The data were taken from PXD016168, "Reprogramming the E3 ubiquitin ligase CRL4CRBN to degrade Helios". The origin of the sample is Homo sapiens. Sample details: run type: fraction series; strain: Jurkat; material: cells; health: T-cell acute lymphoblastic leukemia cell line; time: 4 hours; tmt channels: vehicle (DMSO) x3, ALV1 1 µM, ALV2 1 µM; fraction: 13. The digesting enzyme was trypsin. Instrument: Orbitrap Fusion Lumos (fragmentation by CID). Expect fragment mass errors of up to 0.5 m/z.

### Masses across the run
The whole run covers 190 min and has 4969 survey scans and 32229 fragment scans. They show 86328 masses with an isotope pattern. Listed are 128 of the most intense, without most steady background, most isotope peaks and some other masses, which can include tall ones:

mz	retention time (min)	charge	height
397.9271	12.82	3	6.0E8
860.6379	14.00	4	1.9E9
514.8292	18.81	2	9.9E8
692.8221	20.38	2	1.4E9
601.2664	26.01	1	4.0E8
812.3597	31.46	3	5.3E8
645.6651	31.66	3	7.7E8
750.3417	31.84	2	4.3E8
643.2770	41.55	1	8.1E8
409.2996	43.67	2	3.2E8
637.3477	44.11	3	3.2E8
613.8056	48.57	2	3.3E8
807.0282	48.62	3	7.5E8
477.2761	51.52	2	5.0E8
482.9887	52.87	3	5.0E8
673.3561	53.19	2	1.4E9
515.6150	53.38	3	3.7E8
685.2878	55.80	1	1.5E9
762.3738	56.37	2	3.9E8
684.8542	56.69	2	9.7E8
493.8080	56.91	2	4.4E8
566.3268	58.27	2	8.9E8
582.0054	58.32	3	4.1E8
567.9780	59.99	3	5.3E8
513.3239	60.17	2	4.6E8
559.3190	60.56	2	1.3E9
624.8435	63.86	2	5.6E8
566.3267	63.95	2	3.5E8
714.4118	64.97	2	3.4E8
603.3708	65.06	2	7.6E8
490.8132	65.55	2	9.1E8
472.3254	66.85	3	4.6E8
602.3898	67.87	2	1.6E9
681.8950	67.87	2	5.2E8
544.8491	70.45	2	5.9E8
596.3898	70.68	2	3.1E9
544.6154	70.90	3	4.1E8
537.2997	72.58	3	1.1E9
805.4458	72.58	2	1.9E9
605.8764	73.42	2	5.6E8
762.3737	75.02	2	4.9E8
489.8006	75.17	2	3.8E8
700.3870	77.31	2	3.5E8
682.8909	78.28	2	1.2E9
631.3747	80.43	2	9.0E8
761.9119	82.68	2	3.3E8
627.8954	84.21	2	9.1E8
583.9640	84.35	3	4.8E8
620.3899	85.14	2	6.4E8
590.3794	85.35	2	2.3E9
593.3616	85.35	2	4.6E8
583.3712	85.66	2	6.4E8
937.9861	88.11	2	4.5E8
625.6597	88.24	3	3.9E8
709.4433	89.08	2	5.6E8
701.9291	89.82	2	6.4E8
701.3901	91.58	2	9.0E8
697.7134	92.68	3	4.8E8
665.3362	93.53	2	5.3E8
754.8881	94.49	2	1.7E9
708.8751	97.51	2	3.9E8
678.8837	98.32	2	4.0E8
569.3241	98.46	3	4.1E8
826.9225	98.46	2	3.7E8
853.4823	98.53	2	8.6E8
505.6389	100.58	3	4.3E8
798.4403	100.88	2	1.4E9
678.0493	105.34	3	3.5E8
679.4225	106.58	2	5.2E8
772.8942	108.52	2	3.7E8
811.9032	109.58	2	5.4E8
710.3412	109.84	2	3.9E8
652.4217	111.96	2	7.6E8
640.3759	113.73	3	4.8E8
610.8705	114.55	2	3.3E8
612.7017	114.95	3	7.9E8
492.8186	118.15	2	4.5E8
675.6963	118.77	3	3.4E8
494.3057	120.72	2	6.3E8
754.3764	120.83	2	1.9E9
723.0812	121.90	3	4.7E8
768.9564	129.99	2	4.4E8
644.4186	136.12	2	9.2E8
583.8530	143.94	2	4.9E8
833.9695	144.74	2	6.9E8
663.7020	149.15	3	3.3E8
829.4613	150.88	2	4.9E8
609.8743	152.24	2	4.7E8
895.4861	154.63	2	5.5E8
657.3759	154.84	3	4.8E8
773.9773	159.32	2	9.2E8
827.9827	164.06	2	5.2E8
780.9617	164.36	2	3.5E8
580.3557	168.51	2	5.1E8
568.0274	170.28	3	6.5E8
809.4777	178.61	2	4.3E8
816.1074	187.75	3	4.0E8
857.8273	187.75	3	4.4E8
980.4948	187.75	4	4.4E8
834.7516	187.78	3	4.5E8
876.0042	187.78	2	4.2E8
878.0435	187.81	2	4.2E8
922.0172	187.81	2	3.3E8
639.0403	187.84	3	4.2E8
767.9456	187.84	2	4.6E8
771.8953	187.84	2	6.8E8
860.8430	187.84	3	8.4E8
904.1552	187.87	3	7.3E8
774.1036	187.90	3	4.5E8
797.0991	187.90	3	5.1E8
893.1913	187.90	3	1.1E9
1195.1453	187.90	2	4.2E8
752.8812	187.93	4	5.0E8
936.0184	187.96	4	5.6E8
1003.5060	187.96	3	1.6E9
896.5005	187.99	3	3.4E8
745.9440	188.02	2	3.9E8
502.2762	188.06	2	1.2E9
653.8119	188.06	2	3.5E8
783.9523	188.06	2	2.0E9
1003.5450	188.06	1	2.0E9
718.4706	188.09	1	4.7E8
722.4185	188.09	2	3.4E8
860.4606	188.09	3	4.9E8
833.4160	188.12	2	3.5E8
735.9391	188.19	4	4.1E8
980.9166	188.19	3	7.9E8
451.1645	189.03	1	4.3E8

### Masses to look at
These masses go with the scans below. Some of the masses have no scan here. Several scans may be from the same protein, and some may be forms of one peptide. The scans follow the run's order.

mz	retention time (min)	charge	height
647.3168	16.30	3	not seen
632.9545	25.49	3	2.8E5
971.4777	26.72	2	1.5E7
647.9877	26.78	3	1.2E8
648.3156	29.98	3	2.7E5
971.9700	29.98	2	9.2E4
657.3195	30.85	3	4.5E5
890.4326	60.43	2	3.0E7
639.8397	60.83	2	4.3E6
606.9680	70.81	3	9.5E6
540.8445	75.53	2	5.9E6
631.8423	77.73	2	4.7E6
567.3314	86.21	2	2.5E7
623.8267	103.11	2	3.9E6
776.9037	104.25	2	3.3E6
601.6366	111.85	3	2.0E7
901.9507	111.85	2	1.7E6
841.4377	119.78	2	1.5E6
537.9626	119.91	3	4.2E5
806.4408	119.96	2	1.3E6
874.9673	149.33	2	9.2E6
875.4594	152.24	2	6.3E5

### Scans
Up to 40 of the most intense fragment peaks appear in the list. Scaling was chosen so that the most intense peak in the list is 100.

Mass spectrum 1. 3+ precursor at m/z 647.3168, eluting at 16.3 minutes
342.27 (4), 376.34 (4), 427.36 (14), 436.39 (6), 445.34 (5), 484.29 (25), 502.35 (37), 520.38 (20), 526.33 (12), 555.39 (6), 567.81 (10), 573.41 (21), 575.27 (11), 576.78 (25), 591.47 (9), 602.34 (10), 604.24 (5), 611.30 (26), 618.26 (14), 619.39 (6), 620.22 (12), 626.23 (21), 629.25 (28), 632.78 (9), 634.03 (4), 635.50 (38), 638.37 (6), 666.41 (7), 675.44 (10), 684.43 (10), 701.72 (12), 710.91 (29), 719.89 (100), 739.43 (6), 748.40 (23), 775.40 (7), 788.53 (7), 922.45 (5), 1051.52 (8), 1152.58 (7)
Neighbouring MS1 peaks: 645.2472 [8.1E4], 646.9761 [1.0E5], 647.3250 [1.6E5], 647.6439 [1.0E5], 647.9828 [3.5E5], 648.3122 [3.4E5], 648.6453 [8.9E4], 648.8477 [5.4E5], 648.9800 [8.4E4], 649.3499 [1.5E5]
Best hit: unidentified

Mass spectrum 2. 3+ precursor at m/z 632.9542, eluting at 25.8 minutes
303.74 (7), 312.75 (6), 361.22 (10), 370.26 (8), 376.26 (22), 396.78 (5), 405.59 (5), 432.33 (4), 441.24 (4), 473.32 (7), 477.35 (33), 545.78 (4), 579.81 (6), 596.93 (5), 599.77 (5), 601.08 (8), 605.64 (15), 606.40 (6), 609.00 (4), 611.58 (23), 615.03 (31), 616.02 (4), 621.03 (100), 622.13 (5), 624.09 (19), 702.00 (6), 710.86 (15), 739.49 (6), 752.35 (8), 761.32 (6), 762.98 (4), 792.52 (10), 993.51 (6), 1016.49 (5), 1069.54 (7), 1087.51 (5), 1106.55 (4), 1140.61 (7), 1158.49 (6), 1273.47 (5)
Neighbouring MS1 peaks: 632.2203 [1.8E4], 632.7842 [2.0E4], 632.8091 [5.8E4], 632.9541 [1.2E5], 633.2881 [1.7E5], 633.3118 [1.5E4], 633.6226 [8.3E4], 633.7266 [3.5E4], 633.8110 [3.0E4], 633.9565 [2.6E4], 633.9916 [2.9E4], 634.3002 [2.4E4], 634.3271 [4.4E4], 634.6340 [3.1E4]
Best hit: EDQYDHLDAADM[+15.9949]TK[+229.1629]
ID confidence: secure, 99%
Matched peaks: 312.75 [y_3++], 361.22 [y_4-H2O++], 370.26 [y_4++], 376.26 [y_1+], 441.24 [y_6++], 477.35 [y_2+], 579.81 [b_10++], 615.03 [y_9-H2O++], 624.09 [y_9++], 710.86 [b_12++], 739.49 [y_4+], 752.35 [b_13-H2O++], 761.32 [b_13++], 762.98 [y_11++], 792.52 [y_5-H2O+], 1016.49 [b_8+], 1069.54 [b_9-H2O+], 1087.51 [b_9+], 1158.49 [b_10+], 1273.47 [b_11+]

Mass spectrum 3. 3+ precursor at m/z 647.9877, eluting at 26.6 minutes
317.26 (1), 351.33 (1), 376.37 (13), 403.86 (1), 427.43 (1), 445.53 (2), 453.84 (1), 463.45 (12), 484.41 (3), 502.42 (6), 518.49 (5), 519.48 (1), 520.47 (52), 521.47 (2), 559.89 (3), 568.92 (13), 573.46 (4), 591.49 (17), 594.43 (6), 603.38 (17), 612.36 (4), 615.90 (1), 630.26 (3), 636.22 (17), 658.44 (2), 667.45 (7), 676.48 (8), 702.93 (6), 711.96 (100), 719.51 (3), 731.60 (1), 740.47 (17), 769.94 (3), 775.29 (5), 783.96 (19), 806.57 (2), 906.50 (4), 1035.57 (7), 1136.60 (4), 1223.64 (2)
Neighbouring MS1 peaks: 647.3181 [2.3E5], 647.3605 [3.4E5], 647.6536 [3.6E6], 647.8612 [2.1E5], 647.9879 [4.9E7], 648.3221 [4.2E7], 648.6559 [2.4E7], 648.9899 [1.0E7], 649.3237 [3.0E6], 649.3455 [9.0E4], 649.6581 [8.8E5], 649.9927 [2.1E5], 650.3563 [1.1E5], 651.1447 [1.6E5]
Best hit: [+229.1629]-AESEEMETSQAGSK[+229.1629]
ID confidence: secure, 99%
Matched peaks: 376.37 [y_1+], 463.45 [y_2+], 502.42 [y_3-H2O+], 518.49 [b_7++], 520.47 [y_3+], 521.47 [y_3+ isotope], 559.89 [b_8-H2O++], 568.92 [b_8++], 573.46 [y_4-H2O+], 591.49 [y_4+], 603.38 [b_9-H2O++], 612.36 [b_9++], 667.45 [b_10-H2O++], 676.48 [b_10++], 702.93 [b_11-H2O++], 711.96 [b_11++], 719.51 [y_5+], 740.47 [b_12++], 783.96 [b_13++], 806.57 [y_6+], 906.50 [b_6+], 1035.57 [b_7+], 1136.60 [b_8+], 1223.64 [b_9+]

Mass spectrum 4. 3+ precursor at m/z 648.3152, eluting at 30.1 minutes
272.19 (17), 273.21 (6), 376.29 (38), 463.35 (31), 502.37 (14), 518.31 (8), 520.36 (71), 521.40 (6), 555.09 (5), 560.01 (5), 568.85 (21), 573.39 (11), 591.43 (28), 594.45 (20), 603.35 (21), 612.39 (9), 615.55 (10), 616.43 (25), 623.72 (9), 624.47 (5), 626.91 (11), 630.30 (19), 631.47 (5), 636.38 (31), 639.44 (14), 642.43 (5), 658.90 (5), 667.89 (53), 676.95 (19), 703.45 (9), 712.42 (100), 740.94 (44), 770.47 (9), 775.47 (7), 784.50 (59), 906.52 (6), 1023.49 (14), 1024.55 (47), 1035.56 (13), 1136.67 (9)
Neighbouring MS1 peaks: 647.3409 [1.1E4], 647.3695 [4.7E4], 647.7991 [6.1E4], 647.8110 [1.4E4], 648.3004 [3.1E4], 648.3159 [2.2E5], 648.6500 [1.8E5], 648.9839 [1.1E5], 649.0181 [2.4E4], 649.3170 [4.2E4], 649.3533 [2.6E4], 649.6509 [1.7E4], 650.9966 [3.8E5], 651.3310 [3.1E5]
Compared with scan 3, this peptide measures about 0.98 Da heavier. Shared peaks include scan 3's b_9++, b_10++, b_11++, b_12++, y_1+, y_2+, y_3+ and y_4+.
Best hit: [+229.1629]-AESEEMETSQ[+0.9840]AGSK[+229.1629]
ID confidence: secure, 98%
Matched peaks: 376.29 [y_1+], 463.35 [y_2+], 502.37 [y_3-H2O+], 518.31 [b_7++], 520.36 [y_3+], 521.40 [y_3+ isotope], 560.01 [b_8-H2O++], 568.85 [b_8++], 573.39 [y_4-H2O+], 591.43 [y_4+], 603.35 [b_9-H2O++], 612.39 [b_9++], 642.43 [precursor-H2O+++], 667.89 [b_10-H2O++], 676.95 [b_10++], 703.45 [y_5-NH3+ or b_11-H2O++], 712.42 [b_11++], 740.94 [b_12++], 784.50 [b_13++], 906.52 [b_6+], 1035.56 [b_7+], 1136.67 [b_8+]

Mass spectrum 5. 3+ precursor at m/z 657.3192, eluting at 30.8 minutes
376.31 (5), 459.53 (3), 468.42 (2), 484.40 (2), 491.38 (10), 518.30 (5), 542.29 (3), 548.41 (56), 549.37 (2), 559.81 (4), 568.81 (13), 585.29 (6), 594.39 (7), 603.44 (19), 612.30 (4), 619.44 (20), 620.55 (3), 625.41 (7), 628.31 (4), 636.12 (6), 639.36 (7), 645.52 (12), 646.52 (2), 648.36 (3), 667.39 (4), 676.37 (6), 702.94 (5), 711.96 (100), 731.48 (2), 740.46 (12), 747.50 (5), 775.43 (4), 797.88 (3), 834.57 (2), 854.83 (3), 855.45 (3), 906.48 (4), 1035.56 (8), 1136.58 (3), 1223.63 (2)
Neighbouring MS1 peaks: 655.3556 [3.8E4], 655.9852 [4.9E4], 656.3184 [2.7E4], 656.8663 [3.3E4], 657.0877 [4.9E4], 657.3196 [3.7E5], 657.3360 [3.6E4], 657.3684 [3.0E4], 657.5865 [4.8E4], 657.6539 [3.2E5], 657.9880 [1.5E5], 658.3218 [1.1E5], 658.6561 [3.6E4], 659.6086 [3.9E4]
Relative to scan 3, this peptide measures about 27.99 Da heavier. Recurring here: scan 3's b_8+, b_8++, b_9+, b_9++, b_10++, b_11++, b_12++ and y_1+. Moved by the same mass, divided by the ion's charge: that scan's b_13++ to 797.88, y_2+ to 491.38, y_3+ to 548.41, y_4+ to 619.44, y_5+ to 747.50.
Best hit: [+229.1629]-AESEEMETSQAGS[+27.9949]K[+229.1629]
ID confidence: probable, 90%
Matched peaks: 376.31 [y_1+], 468.42 [y_7++], 491.38 [y_2+], 518.30 [b_7++], 548.41 [y_3+], 549.37 [y_3+ isotope], 559.81 [b_8-H2O++], 568.81 [b_8++], 603.44 [b_9-H2O++], 612.30 [b_9++], 619.44 [y_4+], 620.55 [y_4+ isotope], 628.31 [b_4-H2O+], 667.39 [b_10-H2O++], 676.37 [b_10++], 702.94 [b_11-H2O++], 711.96 [b_11++], 731.48 [b_12-H2O++], 740.46 [b_12++], 747.50 [y_5+], 775.43 [b_5+], 797.88 [b_13++], 834.57 [y_6+], 906.48 [b_6+], 1035.56 [b_7+], 1136.58 [b_8+], 1223.63 [b_9+]

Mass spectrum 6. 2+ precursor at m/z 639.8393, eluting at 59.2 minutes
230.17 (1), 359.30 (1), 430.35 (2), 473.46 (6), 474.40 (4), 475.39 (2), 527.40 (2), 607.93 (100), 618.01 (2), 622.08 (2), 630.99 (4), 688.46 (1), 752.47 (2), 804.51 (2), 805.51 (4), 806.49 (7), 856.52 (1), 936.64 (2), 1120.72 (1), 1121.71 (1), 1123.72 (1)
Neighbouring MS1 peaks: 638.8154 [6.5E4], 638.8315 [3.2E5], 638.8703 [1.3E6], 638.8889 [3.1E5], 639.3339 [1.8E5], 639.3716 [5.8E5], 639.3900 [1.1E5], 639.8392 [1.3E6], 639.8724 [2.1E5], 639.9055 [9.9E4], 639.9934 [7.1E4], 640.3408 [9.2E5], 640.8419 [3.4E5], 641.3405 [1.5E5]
Best hit: [+229.1629]-EVM[+15.9949]FPPGTR
ID confidence: probable, 90%
Matched peaks: 630.99 [precursor-H2O++], 752.47 [b_4+]

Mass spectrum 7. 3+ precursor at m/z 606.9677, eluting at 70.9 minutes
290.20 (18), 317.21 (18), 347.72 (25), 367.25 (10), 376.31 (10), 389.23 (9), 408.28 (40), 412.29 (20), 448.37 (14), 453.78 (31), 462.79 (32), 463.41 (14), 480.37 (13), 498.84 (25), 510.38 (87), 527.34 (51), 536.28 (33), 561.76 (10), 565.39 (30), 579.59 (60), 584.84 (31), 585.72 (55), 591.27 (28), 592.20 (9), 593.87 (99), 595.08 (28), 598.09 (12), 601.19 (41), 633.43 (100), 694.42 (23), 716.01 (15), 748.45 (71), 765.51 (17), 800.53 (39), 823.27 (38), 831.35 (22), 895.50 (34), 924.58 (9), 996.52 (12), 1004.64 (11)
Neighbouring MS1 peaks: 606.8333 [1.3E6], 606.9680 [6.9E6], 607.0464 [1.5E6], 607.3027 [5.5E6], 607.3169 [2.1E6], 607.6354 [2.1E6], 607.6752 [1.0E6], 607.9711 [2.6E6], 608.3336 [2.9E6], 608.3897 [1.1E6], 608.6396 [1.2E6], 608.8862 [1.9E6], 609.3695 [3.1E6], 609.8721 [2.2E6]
Best hit: [+229.1629]-HLVDETM[+15.9949]DPFVDR
ID confidence: secure, 99%
Matched peaks: 290.20 [y_2+], 317.21 [y_5++], 347.72 [b_4++], 367.25 [b_1+], 389.23 [y_3+], 412.29 [b_5++], 448.37 [y_7++], 462.79 [b_6++], 480.37 [b_2+], 498.84 [y_8++], 536.28 [y_4+], 579.59 [b_3+], 593.87 [b_8++], 601.19 [precursor-H2O+++], 633.43 [y_5+], 694.42 [b_4+], 716.01 [b_10++], 748.45 [y_6+], 765.51 [b_11++], 823.27 [b_12++], 895.50 [y_7+], 924.58 [b_6+], 996.52 [y_8+]

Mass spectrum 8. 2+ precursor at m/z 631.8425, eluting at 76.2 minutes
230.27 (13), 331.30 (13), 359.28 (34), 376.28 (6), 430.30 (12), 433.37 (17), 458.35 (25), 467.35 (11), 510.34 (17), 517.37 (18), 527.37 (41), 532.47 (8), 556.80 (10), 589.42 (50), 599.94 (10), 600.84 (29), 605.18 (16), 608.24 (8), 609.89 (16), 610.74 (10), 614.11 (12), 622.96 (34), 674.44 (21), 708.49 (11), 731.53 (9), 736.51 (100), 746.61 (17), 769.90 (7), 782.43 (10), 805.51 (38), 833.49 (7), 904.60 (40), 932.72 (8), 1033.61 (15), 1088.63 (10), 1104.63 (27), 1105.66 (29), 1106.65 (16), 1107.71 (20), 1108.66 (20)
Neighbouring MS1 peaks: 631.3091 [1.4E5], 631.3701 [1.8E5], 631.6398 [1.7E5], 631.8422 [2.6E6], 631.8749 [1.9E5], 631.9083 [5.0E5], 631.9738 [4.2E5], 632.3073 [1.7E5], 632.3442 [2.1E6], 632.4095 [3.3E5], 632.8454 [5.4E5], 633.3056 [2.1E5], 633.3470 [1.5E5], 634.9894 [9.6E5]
Best hit: [+229.1629]-EVMFPPGTR
ID confidence: secure, 99%
Matched peaks: 331.30 [a_1+], 359.28 [b_1+], 430.30 [y_4+], 458.35 [b_2+], 510.34 [y_5-NH3+], 527.37 [y_5+], 589.42 [b_3+], 622.96 [precursor-H2O++], 674.44 [y_6+], 708.49 [a_4+], 736.51 [b_4+], 805.51 [y_7+], 833.49 [b_5+], 904.60 [y_8+], 1088.63 [b_8+]

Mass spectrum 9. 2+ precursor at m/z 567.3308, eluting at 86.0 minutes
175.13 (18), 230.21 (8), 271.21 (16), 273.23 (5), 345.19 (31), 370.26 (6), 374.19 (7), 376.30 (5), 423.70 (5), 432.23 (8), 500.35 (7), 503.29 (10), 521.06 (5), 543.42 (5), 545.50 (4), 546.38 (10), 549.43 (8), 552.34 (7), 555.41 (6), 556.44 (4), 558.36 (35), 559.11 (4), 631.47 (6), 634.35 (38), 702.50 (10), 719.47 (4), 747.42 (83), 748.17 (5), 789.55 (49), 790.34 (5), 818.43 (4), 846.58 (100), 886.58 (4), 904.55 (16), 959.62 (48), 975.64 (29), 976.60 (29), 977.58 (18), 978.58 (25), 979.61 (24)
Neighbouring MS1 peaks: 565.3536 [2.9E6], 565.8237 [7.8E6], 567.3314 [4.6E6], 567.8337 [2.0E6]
Best hit: [+229.1629]-DSAMLVLR
ID confidence: secure, 99%
Matched peaks: 175.13 [y_1+], 271.21 [y_2-NH3+], 345.19 [b_1+], 370.26 [y_3-NH3+], 432.23 [b_2+], 500.35 [y_4+], 503.29 [b_3+], 558.36 [precursor-H2O++], 631.47 [y_5+], 634.35 [b_4+], 702.50 [y_6+], 719.47 [a_5+], 747.42 [b_5+], 789.55 [y_7+], 818.43 [a_6+], 846.58 [b_6+], 959.62 [b_7+]

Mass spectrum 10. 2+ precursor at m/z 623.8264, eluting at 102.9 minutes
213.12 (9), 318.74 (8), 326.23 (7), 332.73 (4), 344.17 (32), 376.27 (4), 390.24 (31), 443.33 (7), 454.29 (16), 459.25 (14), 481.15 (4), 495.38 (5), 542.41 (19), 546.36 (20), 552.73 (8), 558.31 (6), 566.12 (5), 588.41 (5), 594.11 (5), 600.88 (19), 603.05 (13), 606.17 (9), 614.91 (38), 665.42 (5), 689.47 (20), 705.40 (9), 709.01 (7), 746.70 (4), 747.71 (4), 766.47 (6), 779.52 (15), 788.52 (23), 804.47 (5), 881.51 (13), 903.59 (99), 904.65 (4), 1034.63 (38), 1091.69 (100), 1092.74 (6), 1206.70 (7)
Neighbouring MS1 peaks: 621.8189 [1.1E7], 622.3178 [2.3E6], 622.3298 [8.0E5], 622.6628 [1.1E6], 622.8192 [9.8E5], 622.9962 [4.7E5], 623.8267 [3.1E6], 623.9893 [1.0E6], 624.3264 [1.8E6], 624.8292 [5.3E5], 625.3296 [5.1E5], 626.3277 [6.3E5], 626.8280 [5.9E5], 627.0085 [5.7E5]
Best hit: [+229.1629]-NVVFVDMGH
ID confidence: secure, 99%
Matched peaks: 213.12 [y_2+], 326.23 [y_3-H2O+], 344.17 [y_3+], 443.33 [b_2+], 459.25 [y_4+], 542.41 [b_3+], 558.31 [y_5+], 614.91 [precursor-H2O++], 689.47 [b_4+], 705.40 [y_6+], 788.52 [b_5+], 804.47 [y_7+], 903.59 [b_6+ or y_8+], 1034.63 [b_7+], 1091.69 [b_8+], 1092.74 [b_8+ isotope]

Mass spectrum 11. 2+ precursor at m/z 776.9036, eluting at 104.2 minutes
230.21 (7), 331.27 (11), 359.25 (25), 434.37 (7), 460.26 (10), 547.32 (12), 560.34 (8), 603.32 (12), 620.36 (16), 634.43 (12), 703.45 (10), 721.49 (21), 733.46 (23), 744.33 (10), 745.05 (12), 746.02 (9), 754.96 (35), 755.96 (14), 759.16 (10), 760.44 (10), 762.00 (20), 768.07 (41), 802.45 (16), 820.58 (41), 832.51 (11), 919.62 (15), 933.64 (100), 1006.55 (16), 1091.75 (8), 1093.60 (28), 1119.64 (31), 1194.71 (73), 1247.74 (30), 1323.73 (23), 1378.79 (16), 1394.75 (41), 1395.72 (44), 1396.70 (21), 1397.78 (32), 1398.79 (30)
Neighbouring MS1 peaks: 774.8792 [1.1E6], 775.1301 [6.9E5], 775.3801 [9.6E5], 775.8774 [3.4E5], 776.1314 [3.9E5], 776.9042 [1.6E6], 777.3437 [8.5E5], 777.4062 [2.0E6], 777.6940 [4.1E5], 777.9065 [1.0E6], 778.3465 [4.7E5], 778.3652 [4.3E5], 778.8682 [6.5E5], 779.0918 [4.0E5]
Best hit: [+229.1629]-ETSSSVLWQMR
ID confidence: secure, 99%
Matched peaks: 331.27 [a_1+], 359.25 [b_1+], 434.37 [y_3+], 460.26 [b_2+], 547.32 [b_3+ or y_9++], 560.34 [b_8++], 603.32 [y_4-NH3+], 620.36 [y_4+], 634.43 [b_4+], 703.45 [b_5-H2O+], 721.49 [b_5+], 733.46 [y_5+], 768.07 [precursor-H2O++], 802.45 [b_6-H2O+], 820.58 [b_6+], 832.51 [y_6+], 919.62 [y_7+], 933.64 [b_7+], 1006.55 [y_8+], 1093.60 [y_9+], 1119.64 [b_8+], 1194.71 [y_10+], 1247.74 [b_9+], 1378.79 [b_10+]

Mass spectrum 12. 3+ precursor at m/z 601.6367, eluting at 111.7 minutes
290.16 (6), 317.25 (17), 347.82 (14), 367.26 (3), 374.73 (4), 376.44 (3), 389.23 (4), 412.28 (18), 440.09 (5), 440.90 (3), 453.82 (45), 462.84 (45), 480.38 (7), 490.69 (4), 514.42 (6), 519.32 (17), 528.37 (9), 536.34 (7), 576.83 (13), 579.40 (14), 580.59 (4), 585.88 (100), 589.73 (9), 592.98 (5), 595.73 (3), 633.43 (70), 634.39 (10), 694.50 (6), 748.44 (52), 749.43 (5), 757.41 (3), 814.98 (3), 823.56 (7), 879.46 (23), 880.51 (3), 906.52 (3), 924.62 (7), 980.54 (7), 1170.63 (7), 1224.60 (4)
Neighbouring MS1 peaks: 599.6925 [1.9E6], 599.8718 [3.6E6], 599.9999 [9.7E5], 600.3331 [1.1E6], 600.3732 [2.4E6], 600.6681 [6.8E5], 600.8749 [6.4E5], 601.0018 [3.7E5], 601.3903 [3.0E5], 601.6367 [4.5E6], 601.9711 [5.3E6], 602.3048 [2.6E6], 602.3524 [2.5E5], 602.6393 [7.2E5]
Relative to scan 7, this peptide measures about 15.99 Da lighter. Shared peaks include that scan's b_6+, b_6++, y_2+, y_3+, y_4+, y_5+, y_5++ and y_6+. Moved by the same mass, divided by the ion's charge: scan 7's b_8++ to 585.88, b_11++ to 757.41, b_12++ to 814.98, y_7+ to 879.46, y_8+ to 980.54.
Best hit: [+229.1629]-HLVDETMDPFVDR
ID confidence: secure, 99%
Matched peaks: 290.16 [y_2+], 317.25 [y_5++], 347.82 [b_4++], 367.26 [b_1+], 374.73 [y_6++], 389.23 [y_3+], 412.28 [b_5++], 453.82 [b_6-H2O++], 462.84 [b_6++], 480.38 [b_2+], 490.69 [y_8++], 519.32 [y_4-NH3+ or b_7-H2O++], 528.37 [b_7++], 536.34 [y_4+], 576.83 [b_8-H2O++], 579.40 [b_3+], 580.59 [b_3+ isotope], 585.88 [b_8++], 595.73 [precursor-H2O+++], 633.43 [y_5+], 694.50 [b_4+], 748.44 [y_6+], 749.43 [y_6+ isotope], 757.41 [b_11++], 814.98 [b_12++], 823.56 [b_5+], 879.46 [y_7+], 880.51 [y_7+ isotope], 906.52 [b_6-H2O+], 924.62 [b_6+], 980.54 [y_8+], 1170.63 [b_8+], 1224.60 [y_10+]

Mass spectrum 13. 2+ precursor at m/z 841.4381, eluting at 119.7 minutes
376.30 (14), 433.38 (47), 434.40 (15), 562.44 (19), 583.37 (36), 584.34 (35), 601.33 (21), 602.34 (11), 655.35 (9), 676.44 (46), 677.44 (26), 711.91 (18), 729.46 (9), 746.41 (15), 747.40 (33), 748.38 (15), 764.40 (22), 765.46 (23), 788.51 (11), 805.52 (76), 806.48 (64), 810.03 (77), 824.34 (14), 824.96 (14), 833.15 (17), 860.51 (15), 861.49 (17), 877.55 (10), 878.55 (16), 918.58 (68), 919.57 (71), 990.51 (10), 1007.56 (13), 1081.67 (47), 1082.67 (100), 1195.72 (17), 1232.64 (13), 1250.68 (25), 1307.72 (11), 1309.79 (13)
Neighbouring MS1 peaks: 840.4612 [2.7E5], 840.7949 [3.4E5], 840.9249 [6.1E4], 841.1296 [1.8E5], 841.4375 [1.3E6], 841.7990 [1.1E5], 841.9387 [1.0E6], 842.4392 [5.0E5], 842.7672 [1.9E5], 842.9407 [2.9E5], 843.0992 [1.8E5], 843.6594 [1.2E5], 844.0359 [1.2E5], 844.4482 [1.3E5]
Best hit: EMLNLYIENEGK[+229.1629]
ID confidence: secure, 99%
Matched peaks: 376.30 [y_1+], 433.38 [y_2+], 434.40 [y_2+ isotope], 562.44 [y_3+], 583.37 [b_5-H2O+], 601.33 [b_5+], 602.34 [b_5+ isotope], 676.44 [y_4+], 677.44 [y_4+ isotope], 746.41 [b_6-H2O+], 747.40 [b_6-NH3+], 748.38 [b_6-NH3+ isotope], 764.40 [b_6+], 788.51 [y_5-NH3+], 805.52 [y_5+], 860.51 [b_7-NH3+], 877.55 [b_7+], 918.58 [y_6+], 1081.67 [y_7+], 1232.64 [b_10-NH3+]

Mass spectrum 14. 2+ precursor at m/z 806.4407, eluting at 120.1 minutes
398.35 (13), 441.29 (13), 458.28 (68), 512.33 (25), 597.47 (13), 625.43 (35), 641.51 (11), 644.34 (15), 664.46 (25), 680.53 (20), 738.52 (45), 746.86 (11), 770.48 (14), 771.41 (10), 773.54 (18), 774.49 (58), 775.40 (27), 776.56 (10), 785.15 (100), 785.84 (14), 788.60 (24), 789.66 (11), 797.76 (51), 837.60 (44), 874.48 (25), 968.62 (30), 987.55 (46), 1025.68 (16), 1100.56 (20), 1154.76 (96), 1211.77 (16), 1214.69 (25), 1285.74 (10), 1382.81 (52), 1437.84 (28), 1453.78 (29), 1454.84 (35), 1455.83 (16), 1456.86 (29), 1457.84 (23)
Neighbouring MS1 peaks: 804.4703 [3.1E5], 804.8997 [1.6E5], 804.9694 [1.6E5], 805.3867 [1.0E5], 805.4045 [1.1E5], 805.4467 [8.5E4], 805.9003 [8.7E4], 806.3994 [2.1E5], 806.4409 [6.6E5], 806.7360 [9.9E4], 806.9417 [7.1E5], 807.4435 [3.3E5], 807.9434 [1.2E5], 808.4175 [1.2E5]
Best hit: [+229.1629]-PANILVMGEGPER
ID confidence: secure, 99%
Matched peaks: 398.35 [b_2+], 441.29 [y_4-NH3+], 458.28 [y_4+], 512.33 [b_3+], 597.47 [a_4+], 625.43 [b_4+], 644.34 [y_6+], 738.52 [b_5+], 775.40 [y_7+], 776.56 [y_7+ isotope], 797.76 [precursor-H2O++], 837.60 [b_6+], 874.48 [y_8+], 968.62 [b_7+], 987.55 [y_9+], 1025.68 [b_8+], 1100.56 [y_10+], 1154.76 [b_9+], 1211.77 [b_10+], 1214.69 [y_11+], 1285.74 [y_12+], 1437.84 [b_12+]

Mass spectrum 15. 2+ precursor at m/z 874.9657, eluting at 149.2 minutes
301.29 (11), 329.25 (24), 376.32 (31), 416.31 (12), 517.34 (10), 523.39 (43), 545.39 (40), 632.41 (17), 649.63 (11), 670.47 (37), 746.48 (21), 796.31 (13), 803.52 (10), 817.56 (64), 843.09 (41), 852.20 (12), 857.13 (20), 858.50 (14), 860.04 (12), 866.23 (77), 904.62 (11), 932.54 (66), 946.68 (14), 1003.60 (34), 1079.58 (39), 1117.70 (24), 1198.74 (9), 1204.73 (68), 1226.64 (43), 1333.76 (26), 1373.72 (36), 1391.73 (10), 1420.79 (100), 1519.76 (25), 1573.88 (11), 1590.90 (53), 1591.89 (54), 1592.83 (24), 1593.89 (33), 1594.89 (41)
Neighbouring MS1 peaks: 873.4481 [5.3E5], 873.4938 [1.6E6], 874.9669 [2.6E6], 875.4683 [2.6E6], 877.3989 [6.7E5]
Best hit: [+229.1629]-VSESNGEFFFK[+229.1629]
ID confidence: secure, 99%
Matched peaks: 301.29 [a_1+], 329.25 [b_1+], 376.32 [y_1+], 416.31 [b_2+], 517.34 [a_3+], 523.39 [y_2+], 545.39 [b_3+], 632.41 [b_4+], 670.47 [y_3+], 746.48 [b_5+], 803.52 [b_6+], 817.56 [y_4+], 866.23 [precursor-H2O++], 904.62 [a_7+], 932.54 [b_7+], 946.68 [y_5+], 1003.60 [y_6+], 1079.58 [b_8+], 1117.70 [y_7+], 1198.74 [a_9+], 1204.73 [y_8+], 1226.64 [b_9+], 1333.76 [y_9+], 1373.72 [b_10+], 1420.79 [y_10+]

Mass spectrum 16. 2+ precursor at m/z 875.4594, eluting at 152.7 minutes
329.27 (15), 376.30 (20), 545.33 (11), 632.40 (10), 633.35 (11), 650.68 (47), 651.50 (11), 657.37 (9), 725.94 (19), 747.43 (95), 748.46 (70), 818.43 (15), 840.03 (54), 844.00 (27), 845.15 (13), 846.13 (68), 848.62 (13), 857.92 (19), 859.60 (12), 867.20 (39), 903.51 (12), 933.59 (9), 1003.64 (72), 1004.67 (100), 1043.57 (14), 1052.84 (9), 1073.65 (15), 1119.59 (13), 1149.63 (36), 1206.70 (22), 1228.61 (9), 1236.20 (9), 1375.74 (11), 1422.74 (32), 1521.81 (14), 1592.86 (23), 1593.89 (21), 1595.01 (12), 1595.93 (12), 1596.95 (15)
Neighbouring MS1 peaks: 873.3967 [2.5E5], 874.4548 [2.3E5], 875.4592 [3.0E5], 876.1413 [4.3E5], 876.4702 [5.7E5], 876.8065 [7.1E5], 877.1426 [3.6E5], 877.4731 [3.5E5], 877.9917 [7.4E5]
Against scan 15, this peptide measures about 0.99 Da heavier. The peaks in common include that scan's b_1+, b_3+, b_4+, y_1+ and y_6+.
Best hit: [+229.1629]-VSESN[+0.9840]GEFFFK[+229.1629]
ID confidence: secure, 98%
Matched peaks: 329.27 [b_1+], 376.30 [y_1+], 545.33 [b_3+], 632.40 [b_4+], 747.43 [b_5+], 933.59 [b_7+], 1003.64 [y_6+]

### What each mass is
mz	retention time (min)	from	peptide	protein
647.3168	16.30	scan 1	unlabelled	-
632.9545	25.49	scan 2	EDQYDHLDAADM[+15.9949]TK[+229.1629]	HSPA4
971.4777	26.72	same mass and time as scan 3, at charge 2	[+229.1629]-AESEEMETSQAGSK[+229.1629]	HSPA4
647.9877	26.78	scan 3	[+229.1629]-AESEEMETSQAGSK[+229.1629]	HSPA4
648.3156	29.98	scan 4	[+229.1629]-AESEEMETSQ[+0.9840]AGSK[+229.1629]	HSPA4
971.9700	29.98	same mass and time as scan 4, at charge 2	[+229.1629]-AESEEMETSQ[+0.9840]AGSK[+229.1629]	HSPA4
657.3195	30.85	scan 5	[+229.1629]-AESEEMETSQAGS[+27.9949]K[+229.1629]	HSPA4
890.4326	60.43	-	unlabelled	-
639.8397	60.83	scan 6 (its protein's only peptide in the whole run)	[+229.1629]-EVM[+15.9949]FPPGTR	MSI2 (rests on one peptide)
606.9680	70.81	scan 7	[+229.1629]-HLVDETM[+15.9949]DPFVDR	NUP188
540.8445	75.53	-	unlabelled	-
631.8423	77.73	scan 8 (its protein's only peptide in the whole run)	[+229.1629]-EVMFPPGTR	MSI2 (rests on one peptide)
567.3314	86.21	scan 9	[+229.1629]-DSAMLVLR	NUP188
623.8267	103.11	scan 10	[+229.1629]-NVVFVDMGH	HSPA4
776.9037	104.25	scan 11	[+229.1629]-ETSSSVLWQMR	INTS2
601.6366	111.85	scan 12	[+229.1629]-HLVDETMDPFVDR	NUP188
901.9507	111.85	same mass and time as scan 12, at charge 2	[+229.1629]-HLVDETMDPFVDR	NUP188
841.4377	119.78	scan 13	EMLNLYIENEGK[+229.1629]	HSPA4
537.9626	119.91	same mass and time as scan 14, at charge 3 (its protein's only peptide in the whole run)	[+229.1629]-PANILVMGEGPER	CDK8 (or a close relative) (rests on one peptide)
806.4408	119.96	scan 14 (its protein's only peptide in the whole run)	[+229.1629]-PANILVMGEGPER	CDK8 (or a close relative) (rests on one peptide)
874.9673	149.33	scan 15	[+229.1629]-VSESNGEFFFK[+229.1629]	INTS2
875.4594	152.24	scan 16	[+229.1629]-VSESN[+0.9840]GEFFFK[+229.1629]	INTS2

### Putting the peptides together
- Scans 2, 3, 4, 5, 10 and 13: 4 peptides of Heat shock 70 kDa protein 4 (HSPA4, P34932). These scans cover residues 197-205, 544-557, 592-603 and 720-733 of its 840 residues.
- Scans 7, 9 and 12: 2 peptides of Nucleoporin NUP188 (NUP188, Q5SRE5). These scans cover residues 252-264 and 997-1004 of its 1749 residues.
- Scans 11, 15 and 16: 2 peptides of Integrator complex subunit 2 (INTS2, Q9H0H0). These scans cover residues 153-163 and 330-340 of its 1204 residues.